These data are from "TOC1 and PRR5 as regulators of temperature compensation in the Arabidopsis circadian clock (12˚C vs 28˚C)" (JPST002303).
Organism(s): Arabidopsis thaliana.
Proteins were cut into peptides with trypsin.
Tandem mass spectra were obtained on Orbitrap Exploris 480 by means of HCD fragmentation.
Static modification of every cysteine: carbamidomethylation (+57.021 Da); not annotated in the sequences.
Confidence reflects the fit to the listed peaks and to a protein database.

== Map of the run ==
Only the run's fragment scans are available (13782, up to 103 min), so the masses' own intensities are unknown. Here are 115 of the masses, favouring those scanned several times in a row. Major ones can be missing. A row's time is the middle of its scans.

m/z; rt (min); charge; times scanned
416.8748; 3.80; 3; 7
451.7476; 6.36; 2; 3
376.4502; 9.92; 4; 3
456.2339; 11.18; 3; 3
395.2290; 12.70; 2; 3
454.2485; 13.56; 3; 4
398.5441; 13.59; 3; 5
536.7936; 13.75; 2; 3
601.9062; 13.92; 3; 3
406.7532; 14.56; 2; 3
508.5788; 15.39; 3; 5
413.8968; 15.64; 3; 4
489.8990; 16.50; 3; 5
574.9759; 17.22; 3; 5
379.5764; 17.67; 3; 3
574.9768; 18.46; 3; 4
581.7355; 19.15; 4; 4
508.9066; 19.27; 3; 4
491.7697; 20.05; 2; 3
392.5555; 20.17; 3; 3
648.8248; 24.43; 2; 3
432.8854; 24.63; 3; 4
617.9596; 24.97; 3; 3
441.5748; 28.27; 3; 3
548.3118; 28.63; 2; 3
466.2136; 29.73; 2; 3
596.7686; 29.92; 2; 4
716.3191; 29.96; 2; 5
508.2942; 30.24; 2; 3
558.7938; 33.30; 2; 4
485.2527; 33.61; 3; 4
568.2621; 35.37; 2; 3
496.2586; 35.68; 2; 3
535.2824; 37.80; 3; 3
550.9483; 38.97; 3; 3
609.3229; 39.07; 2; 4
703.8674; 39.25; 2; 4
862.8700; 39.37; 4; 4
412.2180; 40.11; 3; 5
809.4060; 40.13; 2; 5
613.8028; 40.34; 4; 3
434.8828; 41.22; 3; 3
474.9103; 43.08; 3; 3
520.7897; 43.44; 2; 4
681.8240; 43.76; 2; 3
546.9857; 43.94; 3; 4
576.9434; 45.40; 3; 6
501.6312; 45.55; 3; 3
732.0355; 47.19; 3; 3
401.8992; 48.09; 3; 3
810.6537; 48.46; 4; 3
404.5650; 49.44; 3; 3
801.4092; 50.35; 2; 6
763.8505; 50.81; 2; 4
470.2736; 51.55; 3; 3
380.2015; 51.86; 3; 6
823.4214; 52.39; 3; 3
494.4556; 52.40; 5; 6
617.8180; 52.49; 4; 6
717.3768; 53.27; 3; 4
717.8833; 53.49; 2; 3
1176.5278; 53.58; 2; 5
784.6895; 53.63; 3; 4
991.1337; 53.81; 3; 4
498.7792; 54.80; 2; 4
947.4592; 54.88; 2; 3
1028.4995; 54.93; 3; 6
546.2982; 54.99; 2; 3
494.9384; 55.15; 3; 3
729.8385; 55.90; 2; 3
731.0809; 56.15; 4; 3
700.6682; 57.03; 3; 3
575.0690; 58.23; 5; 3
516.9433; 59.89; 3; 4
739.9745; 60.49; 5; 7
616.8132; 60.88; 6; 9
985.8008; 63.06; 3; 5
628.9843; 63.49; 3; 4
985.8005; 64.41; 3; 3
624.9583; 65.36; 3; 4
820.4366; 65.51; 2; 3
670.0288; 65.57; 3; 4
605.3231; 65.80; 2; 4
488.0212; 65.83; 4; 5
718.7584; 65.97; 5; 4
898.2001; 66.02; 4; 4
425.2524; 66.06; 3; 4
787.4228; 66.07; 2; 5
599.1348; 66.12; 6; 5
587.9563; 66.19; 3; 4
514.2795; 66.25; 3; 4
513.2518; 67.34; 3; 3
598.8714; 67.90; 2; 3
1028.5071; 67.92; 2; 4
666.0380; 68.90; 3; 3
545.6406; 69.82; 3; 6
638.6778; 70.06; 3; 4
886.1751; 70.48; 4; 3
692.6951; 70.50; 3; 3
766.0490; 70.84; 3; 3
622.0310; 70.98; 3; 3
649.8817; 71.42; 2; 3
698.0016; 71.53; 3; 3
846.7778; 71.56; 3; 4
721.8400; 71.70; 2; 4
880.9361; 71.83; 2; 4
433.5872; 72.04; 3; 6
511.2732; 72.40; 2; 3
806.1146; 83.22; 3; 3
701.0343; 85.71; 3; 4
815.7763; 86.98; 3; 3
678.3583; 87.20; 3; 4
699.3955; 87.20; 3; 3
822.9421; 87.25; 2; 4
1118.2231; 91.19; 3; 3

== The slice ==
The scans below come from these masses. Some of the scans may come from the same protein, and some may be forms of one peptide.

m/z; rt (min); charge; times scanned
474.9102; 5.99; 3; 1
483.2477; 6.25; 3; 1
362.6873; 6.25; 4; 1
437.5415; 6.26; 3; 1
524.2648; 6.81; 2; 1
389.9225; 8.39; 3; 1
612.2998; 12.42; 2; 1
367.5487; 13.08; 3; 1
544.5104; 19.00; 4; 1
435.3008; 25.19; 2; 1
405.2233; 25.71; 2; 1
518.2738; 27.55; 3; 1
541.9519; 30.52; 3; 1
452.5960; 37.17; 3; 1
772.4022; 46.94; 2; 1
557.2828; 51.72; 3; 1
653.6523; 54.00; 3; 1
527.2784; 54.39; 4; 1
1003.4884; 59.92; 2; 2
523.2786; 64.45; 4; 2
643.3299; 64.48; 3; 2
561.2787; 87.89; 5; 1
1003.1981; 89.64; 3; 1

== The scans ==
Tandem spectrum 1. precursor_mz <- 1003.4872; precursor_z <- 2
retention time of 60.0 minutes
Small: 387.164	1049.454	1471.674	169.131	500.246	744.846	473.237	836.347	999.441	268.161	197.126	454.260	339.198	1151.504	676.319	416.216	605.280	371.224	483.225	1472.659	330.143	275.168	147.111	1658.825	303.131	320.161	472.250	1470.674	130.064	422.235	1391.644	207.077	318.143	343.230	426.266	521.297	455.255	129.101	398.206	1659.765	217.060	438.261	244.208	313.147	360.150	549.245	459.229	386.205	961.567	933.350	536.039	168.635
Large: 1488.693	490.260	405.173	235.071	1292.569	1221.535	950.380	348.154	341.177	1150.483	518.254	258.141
Peaks accounted for:
y1 +K 147.11
y3 +GA 275.17
y5 +NT 490.26
y6 +D 605.28
y7 +A 676.32
y8 +C 836.35
y9 +N 950.38
y10 +V 1049.45
y12 +AT 1221.54
y13 +A 1292.57
y14 +V 1391.64
y15 +P 1488.69
y15^2 744.85
b2 +M(+15.99)S 235.07
b3 +L 348.15
b4 +G 405.17
b5 +L 518.25
y1-H2O 129.10
y3-NH3 258.14
y5-H2O 472.25
y9-NH3 933.35
y15-H2O 1470.67
y15-NH3 1471.67
b2-H2O 217.06
b3-H2O 330.14
b4-CH4SO 341.18
b4-H2O 387.16
b5-CH4SO 454.26
b5-H2O 500.25
a2 207.08
a3 320.16
int(PV-CO) 169.13
int(PV) 197.13
int(GLP) 268.16
int(PVAA) 339.20
int(SLGL) 371.22
Candidate: M(+15.99)SLGLPVAATVNCADNTGAK (very high, 99%)

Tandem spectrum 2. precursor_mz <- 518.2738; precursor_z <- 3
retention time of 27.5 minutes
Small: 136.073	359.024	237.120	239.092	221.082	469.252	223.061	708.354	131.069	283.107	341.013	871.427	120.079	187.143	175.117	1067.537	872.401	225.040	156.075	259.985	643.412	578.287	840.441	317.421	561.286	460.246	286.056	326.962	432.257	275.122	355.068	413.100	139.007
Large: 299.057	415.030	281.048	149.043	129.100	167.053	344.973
Peaks accounted for:
y1 +R 175.12
y3 +EK 432.26
y5 +FE 708.35
y6 +Y 871.43
y8 +PV 1067.54
b9^2 561.29
Imm-F 120.08
Imm-Y 136.07
Candidate: VKEEPVYFEEKR (high, 90%)

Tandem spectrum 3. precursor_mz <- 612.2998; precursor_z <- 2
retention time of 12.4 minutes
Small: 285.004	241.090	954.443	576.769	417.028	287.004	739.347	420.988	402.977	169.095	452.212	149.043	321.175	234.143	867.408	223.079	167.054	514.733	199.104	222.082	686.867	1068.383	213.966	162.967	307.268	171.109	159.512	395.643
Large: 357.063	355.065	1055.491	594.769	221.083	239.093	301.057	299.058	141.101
Peaks accounted for:
y2 +SK 234.14
y3 +S 321.18
y4 +M 452.21
y7 +STV 739.35
y8 +Q 867.41
y9 +S 954.44
y10 +T 1055.49
y11^2 +P 576.77
b2 +AP 169.10
a2 141.10
Candidate: APTSQSTVMSSK (very high, 99%)

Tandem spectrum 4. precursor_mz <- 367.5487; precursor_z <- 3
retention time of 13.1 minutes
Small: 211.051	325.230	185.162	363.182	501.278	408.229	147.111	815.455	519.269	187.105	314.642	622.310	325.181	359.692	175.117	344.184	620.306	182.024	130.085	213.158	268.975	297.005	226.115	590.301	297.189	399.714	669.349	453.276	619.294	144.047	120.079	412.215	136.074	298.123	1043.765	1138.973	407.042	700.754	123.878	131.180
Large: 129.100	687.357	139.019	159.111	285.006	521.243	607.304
Peaks accounted for:
y1 +K 147.11
y3 +SE 363.18
y5 +GV 519.27
y6 +A 590.30
y7 +P 687.36
y7^2 344.18
y8 +K 815.46
y8^2 408.23
y10^2 +SV 501.28
b2 +VS 187.11
y1-H2O 129.10
y1-NH3 130.09
y7-H2O 669.35
y8-NH3^2 399.71
a2 159.11
int(PAG) 226.12
int(KPA) 297.19
int(PAGV) 325.18
int(PAGVS) 412.22
Candidate: VSVKPAGVSEK (very high, 99%)

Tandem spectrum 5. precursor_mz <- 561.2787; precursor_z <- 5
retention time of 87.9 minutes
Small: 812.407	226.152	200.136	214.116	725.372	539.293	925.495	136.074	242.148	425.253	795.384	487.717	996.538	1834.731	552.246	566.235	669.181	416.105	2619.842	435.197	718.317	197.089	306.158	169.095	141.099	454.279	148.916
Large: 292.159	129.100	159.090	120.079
Peaks accounted for:
y3 +HLR 425.25
y4 +N 539.29
y5 +W 725.37
y6 +S 812.41
y7 +I 925.50
y8 +A 996.54
b2 +VN 214.12
y6-NH3 795.38
b2-NH3 197.09
Imm-F 120.08
Imm-Y 136.07
Imm-W 159.09
Candidate: VNLWFDPSRDFHEYAISWNHLR (low, 60%)

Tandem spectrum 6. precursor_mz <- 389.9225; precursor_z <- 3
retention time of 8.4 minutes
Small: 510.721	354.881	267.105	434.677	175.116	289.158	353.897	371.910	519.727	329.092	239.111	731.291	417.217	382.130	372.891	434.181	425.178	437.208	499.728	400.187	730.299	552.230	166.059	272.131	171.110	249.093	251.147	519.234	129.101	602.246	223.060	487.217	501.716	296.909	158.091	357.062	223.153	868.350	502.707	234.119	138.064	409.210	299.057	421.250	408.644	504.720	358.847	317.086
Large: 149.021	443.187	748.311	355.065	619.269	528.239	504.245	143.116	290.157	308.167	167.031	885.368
Peaks accounted for:
y1 +R 175.12
y2 +N 289.16
y3 +Q 417.22
y1-NH3 158.09
y2-NH3 272.13
y3-NH3 400.19
Candidate: KIVALLIQNR (high, 90%)

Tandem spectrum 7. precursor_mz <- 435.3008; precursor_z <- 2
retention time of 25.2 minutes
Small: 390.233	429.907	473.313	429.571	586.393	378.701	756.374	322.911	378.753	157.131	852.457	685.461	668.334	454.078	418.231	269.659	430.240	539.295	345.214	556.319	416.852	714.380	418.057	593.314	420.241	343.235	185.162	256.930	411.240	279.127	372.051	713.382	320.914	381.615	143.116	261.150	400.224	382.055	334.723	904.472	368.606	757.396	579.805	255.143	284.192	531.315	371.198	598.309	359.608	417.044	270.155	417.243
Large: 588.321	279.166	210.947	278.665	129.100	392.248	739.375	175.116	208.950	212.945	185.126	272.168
Peaks accounted for:
y1 +R 175.12
y3 +AV 345.21
y4 +K 473.31
y5 +I 586.39
y6 +V 685.46
y6^2 343.24
y7^2 +A 378.75
b2 +IA 185.13
b3 +V 284.19
y6-NH3^2 334.72
a2 157.13
Candidate: IAVIKAVR (high, 90%)

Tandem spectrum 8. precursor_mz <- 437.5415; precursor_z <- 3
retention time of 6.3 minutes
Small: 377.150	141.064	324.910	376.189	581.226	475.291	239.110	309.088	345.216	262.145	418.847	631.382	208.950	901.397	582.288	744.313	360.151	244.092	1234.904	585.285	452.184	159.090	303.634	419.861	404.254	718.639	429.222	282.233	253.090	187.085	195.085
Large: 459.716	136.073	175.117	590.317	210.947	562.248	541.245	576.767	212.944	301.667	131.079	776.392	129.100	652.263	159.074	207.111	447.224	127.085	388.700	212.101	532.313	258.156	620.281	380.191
Peaks accounted for:
y1 +R 175.12
y5^2 301.67
y9^2 459.72
y10^2 +Y 541.25
y11^2 +A 576.77
y12^2 +S 620.28
b2 +AS 159.07
y9-NH3 901.40
b2-H2O 141.06
b3-H2O 212.10
a2 131.08
Imm-Y 136.07
Candidate: ASAYGGSDGRVDR (very high, 99%)

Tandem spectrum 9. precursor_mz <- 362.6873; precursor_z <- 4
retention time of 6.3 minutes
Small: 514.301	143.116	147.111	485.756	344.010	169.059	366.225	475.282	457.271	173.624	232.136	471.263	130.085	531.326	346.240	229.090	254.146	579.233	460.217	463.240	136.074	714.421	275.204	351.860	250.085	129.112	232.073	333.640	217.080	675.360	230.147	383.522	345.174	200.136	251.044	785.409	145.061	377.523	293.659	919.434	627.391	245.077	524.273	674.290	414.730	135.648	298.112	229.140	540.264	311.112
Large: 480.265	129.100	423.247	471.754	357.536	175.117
Peaks accounted for:
y1 +K 147.11
y2 +K 275.20
y3 +A 346.24
y3^2 173.62
y4 +E 475.28
y6 +AE 675.36
y8 +DE 919.43
y8^2 460.22
y10^3 +TK 383.52
y1-H2O 129.10
y1-NH3 130.09
y4-H2O 457.27
y4-H2O^2 229.14
y5-H2O^2 293.66
b2-H2O 169.06
Candidate: EGITKDEAEEAKK (very high, 99%)

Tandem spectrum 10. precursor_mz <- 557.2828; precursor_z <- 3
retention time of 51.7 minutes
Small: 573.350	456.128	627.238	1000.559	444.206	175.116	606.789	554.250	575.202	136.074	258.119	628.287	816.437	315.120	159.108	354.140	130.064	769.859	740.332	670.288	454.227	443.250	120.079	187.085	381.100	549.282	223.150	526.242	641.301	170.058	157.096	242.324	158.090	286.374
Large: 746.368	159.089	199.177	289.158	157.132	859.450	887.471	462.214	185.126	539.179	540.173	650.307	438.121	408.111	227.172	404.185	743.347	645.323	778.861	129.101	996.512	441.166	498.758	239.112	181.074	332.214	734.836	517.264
Peaks accounted for:
y1 +R 175.12
y3 +GG 289.16
y4 +D 404.19
y5 +I 517.26
y6 +Q 645.32
y7 +T 746.37
y8 +I 859.45
y9 +H 996.51
y9^2 498.76
y10^2 +T 549.28
y11^2 +D 606.79
y12^2 +S 650.31
y13^2 +W 743.35
y14^2 +A 778.86
b2 +IA 185.13
y1-NH3 158.09
y6-NH3 628.29
y12-H2O^2 641.30
y13-NH3^2 734.84
y14-H2O^2 769.86
a2 157.13
int(TH) 239.11
int(AW) 258.12
int(SDTH) 441.17
Imm-W 159.09
Candidate: IAWSDTHITQIDGGR (very high, 99%)

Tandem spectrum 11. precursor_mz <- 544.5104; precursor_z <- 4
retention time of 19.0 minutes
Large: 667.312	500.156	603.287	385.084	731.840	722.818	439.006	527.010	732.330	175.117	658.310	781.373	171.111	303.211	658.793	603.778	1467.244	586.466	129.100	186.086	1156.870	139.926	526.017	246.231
Peaks accounted for:
y1 +R 175.12
y2 +K 303.21
y9^2 603.29
y10^2 +Q 667.31
y11^2 +E 731.84
y12^2 +V 781.37
b2 +VA 171.11
y10-H2O^2 658.31
y10-NH3^2 658.79
y11-H2O^2 722.82
Candidate: VAEEGQVEQTEEEREEKR (high, 90%)

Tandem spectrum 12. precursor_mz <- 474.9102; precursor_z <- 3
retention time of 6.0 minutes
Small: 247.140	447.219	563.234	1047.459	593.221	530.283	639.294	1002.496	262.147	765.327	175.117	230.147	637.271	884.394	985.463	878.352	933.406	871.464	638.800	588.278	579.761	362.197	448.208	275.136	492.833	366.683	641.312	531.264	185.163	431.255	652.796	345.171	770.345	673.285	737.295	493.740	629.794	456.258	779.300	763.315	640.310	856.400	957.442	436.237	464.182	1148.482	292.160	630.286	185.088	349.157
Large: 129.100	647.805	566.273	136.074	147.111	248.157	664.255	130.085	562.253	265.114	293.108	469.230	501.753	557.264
Peaks accounted for:
y1 +K 147.11
y2 +T 248.16
y3 +N 362.20
y5 +PA 530.28
y8 +GRQ 871.46
y8^2 436.24
y9 +M 1002.50
y9^2 501.75
y10^2 +E 566.27
y11^2 +Y 647.81
b2 +KY 292.16
b7^2 447.22
b9^2 +PA 531.26
b10^2 +N 588.28
b11^2 +T 638.80
y1-H2O 129.10
y1-NH3 130.09
y2-H2O 230.15
y3-NH3 345.17
y6-NH3 641.31
y9-NH3 985.46
y10-H2O^2 557.26
y11-NH3^2 639.29
b2-NH3 275.14
b10-NH3^2 579.76
b11-H2O^2 629.79
b11-NH3^2 630.29
precursor-NH3^3 469.23
int(YE-CO) 265.11
int(YE) 293.11
Imm-Y 136.07
Candidate: KYEMGRQPANTK (very high, 99%)

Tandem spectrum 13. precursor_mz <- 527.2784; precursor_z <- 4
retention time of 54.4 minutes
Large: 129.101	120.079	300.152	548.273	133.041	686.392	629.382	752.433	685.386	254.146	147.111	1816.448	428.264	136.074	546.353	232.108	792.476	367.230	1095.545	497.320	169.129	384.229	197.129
Peaks accounted for:
y1 +K 147.11
y5 546.35
y10 1095.55
y10^2 548.27
b3 +LNR 384.23
b4 +L 497.32
b7 +PSA 752.43
y1-H2O 129.10
Imm-C(cam) 133.04
Candidate: LNRLPSACVGDM(+15.99)VMATVKK (low, 50%); or LNRLPSACVGDMVM(+15.99)ATVKK (low, 40%)
Localization is not certain.

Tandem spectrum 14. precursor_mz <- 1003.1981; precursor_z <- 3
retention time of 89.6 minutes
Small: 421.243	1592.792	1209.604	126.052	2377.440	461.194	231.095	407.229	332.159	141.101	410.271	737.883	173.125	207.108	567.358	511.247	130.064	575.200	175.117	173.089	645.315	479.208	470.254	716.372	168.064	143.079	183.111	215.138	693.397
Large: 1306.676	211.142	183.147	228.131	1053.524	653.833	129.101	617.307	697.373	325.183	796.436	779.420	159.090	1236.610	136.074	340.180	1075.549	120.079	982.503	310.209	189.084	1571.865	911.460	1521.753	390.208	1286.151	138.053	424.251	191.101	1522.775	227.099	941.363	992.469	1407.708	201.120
Peaks accounted for:
y1 +R 175.12
y3 +NT 390.21
y6 +GHI 697.37
y7 +V 796.44
y8 +D 911.46
y9 +A 982.50
y10 +A 1053.52
y12 +GV 1209.60
y13 +P 1306.68
y13^2 653.83
y14 +T 1407.71
y15 +N 1521.75
y16 +A 1592.79
y19^2 +YDI 992.47
b2 +LN 228.13
b3 +P 325.18
y6-H2O^2 340.18
y7-NH3 779.42
y13-NH3^2 645.32
b4-NH3 421.24
b7-H2O 693.40
int(PLV) 310.21
int(NPLV) 424.25
int(SLYD) 479.21
int(PGVAAD) 511.25
Imm-Y 136.07
Candidate: LNPLVSSLSLYDIANTPGVAADVGHINTR (high, 90%)

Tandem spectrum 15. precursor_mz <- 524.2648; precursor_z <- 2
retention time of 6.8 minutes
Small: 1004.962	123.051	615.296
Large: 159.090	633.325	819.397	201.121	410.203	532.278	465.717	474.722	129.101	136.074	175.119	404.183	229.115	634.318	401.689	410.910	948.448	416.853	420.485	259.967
Peaks accounted for:
y1 +R 175.12
y3 +ND 404.18
y4 +K 532.28
y5 +T 633.33
y6 +W 819.40
y6^2 410.20
y7 +E 948.45
y7^2 474.72
b2 +VE 229.12
y6-NH3^2 401.69
y7-H2O^2 465.72
a2 201.12
Imm-W 159.09
Candidate: VEWTKNDR (very high, 99%)

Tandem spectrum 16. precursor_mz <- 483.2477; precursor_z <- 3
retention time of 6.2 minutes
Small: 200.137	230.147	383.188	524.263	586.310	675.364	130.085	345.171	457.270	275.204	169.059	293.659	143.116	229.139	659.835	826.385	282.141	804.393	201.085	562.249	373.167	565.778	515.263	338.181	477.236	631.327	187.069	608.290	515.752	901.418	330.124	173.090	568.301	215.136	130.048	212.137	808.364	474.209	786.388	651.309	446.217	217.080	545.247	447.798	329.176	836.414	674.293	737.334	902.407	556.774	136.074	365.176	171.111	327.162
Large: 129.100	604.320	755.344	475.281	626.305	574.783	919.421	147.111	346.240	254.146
The same neutral mass as scan 9, at another charge and at about the same time. Shared peaks include that scan's y1, y2, y3, y4, y6 and y8.
Peaks accounted for:
y1 +K 147.11
y2 +K 275.20
y3 +A 346.24
y4 +E 475.28
y5 +E 604.32
y6 +A 675.36
y6^2 338.18
y7 +E 804.39
y8 +D 919.42
y9^2 +K 524.26
y10^2 +T 574.78
y11^2 +I 631.33
y12^2 +G 659.84
b2 +EG 187.07
b12^2 651.31
y1-H2O 129.10
y1-NH3 130.09
y4-H2O 457.27
y4-H2O^2 229.14
y5-H2O 586.31
y5-H2O^2 293.66
y6-H2O^2 329.18
y7-H2O 786.39
y8-H2O 901.42
y8-NH3 902.41
y9-H2O^2 515.26
y9-NH3^2 515.75
y10-H2O^2 565.78
b2-H2O 169.06
b3-H2O 282.14
b4-H2O 383.19
b6-H2O 626.31
b7-H2O 755.34
b8-H2O 826.39
precursor-H2O^3 477.24
int(GI-CO) 143.12
int(GI) 171.11
int(EA-CO) 173.09
int(AK) 200.14
int(EA) 201.09
int(TK-H2O) 212.14
int(IT) 215.14
int(TK) 230.15
int(TKD-H2O) 327.16
int(EAE) 330.12
int(TKD) 345.17
int(KDE) 373.17
int(TKDE) 474.21
Candidate: EGITKDEAEEAKK (very high, 99%)

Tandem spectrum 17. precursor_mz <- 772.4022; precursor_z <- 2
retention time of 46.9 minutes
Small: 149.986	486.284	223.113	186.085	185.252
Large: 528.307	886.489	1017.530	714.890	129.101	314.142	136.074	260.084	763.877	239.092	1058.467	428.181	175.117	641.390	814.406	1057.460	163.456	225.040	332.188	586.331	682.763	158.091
Peaks accounted for:
y3 +NAK 332.19
y5 +PV 528.31
y6 +L 641.39
y9 +SSA 886.49
y10 +M 1017.53
b2 +NA 186.09
b3 +Q 314.14
b4 +N 428.18
y1-H2O 129.10
a2 158.09
precursor-NH3^2 763.88
Candidate: NAQNVMSSALPVNAK (very high, 99%)

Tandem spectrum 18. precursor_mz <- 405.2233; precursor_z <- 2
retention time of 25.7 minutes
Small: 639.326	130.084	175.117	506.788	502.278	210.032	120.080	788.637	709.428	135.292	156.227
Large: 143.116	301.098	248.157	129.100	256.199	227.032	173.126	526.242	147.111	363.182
Peaks accounted for:
y1 +K 147.11
y2 +T 248.16
y3 +D 363.18
y4 +Y 526.24
y5 +L 639.33
y1-H2O 129.10
y1-NH3 130.08
a2 143.12
a3 256.20
Candidate: AVLYDTK (very high, 99%)

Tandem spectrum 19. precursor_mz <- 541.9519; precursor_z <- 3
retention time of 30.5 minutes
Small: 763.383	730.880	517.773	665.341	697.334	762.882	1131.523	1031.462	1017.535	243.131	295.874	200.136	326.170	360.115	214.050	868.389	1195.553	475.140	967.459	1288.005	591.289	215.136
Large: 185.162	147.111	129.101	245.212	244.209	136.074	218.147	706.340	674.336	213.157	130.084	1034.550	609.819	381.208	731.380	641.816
Peaks accounted for:
y1 +K 147.11
y2 +A 218.15
y3 +Y 381.21
y9 1034.55
y11^2 +TM(+15.99) 641.82
y12^2 +E 706.34
y13^2 +L 762.88
b2 +VL 213.16
y1-H2O 129.10
y1-NH3 130.08
y2-H2O 200.14
y11-CH4SO^2 609.82
y12-CH4SO^2 674.34
y12-H2O^2 697.33
y13-CH4SO^2 730.88
a2 185.16
int(LE-CO) 215.14
int(LE) 243.13
Imm-Y 136.07
y13-CH4SO^2 13C 731.38
y13^2 13C 763.38
Candidate: VLETM(+15.99)PTRAEVYAK (very high, 99%)

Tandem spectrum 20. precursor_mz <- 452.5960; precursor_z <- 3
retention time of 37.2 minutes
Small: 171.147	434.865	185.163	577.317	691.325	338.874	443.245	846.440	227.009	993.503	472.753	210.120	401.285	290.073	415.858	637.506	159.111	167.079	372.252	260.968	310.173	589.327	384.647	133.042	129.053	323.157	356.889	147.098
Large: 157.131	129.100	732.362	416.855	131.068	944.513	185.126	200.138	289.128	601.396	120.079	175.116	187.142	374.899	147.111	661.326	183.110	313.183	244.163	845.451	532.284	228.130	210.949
Peaks accounted for:
y1 +K 147.11
y2 +P 244.16
y3 +K 372.25
y4 +C 532.28
y5 +E 661.33
y6 +A 732.36
y7 +L 845.45
y8 +V 944.51
b2 +AL 185.13
b3 +Q 313.18
y1-H2O 129.10
y10-H2O^2 577.32
a2 157.13
Imm-C(cam) 133.04
Candidate: ALQVVLAECKPK (very high, 99%)

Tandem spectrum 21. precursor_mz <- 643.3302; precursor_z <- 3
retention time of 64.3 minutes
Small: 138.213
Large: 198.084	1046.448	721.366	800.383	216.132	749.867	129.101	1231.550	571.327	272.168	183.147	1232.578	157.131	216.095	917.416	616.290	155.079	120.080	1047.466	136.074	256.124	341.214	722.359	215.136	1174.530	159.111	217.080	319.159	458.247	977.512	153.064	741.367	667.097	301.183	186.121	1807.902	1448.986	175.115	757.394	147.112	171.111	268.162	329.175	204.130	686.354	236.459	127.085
Peaks accounted for:
y1 +R 175.12
y2 +P 272.17
y3 +W 458.25
y4 +L 571.33
y5 +D 686.35
y6 +A 757.39
y7 +C 917.42
y8 +E 1046.45
y10^2 +GK 616.29
y13^2 +GPI 749.87
y14^2 +T 800.38
b3 +GSA 216.10
b4 +I 329.18
b3-H2O 198.08
a4 301.18
int(TGP) 256.12
int(GPI) 268.16
Candidate: GSAITGPIGKECADLWPR (very high, 99%)

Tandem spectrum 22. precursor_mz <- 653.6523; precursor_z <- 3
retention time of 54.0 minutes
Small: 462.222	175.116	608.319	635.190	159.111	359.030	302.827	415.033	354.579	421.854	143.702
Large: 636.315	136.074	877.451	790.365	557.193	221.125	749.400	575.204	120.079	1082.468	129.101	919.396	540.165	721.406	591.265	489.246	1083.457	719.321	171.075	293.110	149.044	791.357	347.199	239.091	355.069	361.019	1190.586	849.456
Peaks accounted for:
y1 +R 175.12
y3 +AT 347.20
y4 +D 462.22
y5 +E 591.27
y6 +Q 719.32
y7 +A 790.37
y8 +E 919.40
y9 +Y 1082.47
b4 489.25
b5 +F 636.32
b6 +I 749.40
b7 +Q 877.45
a5 608.32
a6 721.41
a7 849.46
int(YE) 293.11
Imm-F 120.08
Imm-Y 136.07
Candidate: RNFAFIQYEAQEDATR (very high, 99%)

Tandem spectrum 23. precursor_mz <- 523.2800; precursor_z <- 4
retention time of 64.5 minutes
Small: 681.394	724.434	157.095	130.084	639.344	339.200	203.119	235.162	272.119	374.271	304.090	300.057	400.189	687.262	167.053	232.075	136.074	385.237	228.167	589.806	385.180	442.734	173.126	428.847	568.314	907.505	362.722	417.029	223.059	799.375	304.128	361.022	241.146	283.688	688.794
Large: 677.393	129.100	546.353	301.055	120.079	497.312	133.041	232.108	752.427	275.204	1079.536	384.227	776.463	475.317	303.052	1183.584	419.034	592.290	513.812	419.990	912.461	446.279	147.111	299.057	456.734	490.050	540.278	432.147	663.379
Peaks accounted for:
y1 +K 147.11
y2 +K 275.20
y3 +V 374.27
y4 +T 475.32
y5 +A 546.35
y6 +M 677.39
y6^2 339.20
y7 +V 776.46
y8 +M 907.51
y10 +GD 1079.54
y10^2 540.28
y11^2 +V 589.81
b3 +LNR 384.23
b4 +L 497.31
b6 +PS 681.39
b7 +A 752.43
b8 +C 912.46
b8^2 456.73
b11 +VGD 1183.58
b11^2 592.29
y1-H2O 129.10
y1-NH3 130.08
b6-H2O 663.38
b15-H2O^2 799.38
a7 724.43
int(VGD) 272.12
int(GDM) 304.09
int(MAT) 304.13
int(CVGD) 432.15
Imm-C(cam) 133.04
Candidate: LNRLPSACVGDMVMATVKK (very high, 99%)

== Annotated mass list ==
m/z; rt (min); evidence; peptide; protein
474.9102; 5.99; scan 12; KYEMGRQPANTK; RPS8A
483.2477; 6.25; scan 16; EGITKDEAEEAKK; RPL12A (or a close relative)
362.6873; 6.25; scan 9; EGITKDEAEEAKK; RPL12A (or a close relative)
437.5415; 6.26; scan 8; ASAYGGSDGRVDR; RZ1C
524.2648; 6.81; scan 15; VEWTKNDR; RS41
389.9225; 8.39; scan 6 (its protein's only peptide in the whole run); KIVALLIQNR; SAT1 (rests on one peptide)
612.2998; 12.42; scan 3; APTSQSTVMSSK; EIF4G
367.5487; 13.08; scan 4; VSVKPAGVSEK; EIF4G
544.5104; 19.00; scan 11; VAEEGQVEQTEEEREEKR; EIF4G
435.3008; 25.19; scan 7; IAVIKAVR; RPL12A (or a close relative)
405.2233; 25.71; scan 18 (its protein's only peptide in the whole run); AVLYDTK; APD1 (or a close relative) (rests on one peptide)
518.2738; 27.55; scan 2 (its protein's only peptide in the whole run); VKEEPVYFEEKR; HIT4 (rests on one peptide)
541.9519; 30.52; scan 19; VLETM(+15.99)PTRAEVYAK; RPL10
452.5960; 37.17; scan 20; ALQVVLAECKPK; EBP1
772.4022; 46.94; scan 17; NAQNVMSSALPVNAK; EIF4G
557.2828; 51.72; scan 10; IAWSDTHITQIDGGR; XTH7
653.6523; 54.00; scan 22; RNFAFIQYEAQEDATR; RS41 (or a close relative)
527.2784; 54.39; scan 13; LNRLPSACVGDM(+15.99)VMATVKK (site uncertain); RPL23A
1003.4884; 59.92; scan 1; M(+15.99)SLGLPVAATVNCADNTGAK; RPL23A
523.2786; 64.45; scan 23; LNRLPSACVGDMVMATVKK; RPL23A
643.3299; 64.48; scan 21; GSAITGPIGKECADLWPR; RPL23A
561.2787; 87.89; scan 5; VNLWFDPSRDFHEYAISWNHLR (uncertain); XTH7, if the peptide is right
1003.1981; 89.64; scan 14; LNPLVSSLSLYDIANTPGVAADVGHINTR; At1g53240 (or a close relative)

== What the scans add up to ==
- Scans 1, 13, 21 and 23: 3 peptides of Large ribosomal subunit protein uL14x/uL14z/uL14y (RPL23A, P49690). These scans cover residues 16-35, 49-67 and 114-131 of its 140 residues.
- Scans 3, 4, 11 and 17: 4 peptides of Eukaryotic translation initiation factor 4G (EIF4G, Q76E23). These scans cover residues 130-141, 504-529 and 1198-1215 of its 1727 residues.
- Scans 7, 9 and 16: 2 peptides of Large ribosomal subunit protein bL12cz (RPL12A, P36210). These scans cover residues 137-144 and 167-179 of its 191 residues. Each could also come from a close relative.
- Scans 15 and 22: 2 peptides of Serine/arginine-rich splicing factor RS41 (RS41, P92966). These scans cover residues 69-76 and 130-145 of its 356 residues. 1 of the peptides could also come from a close relative.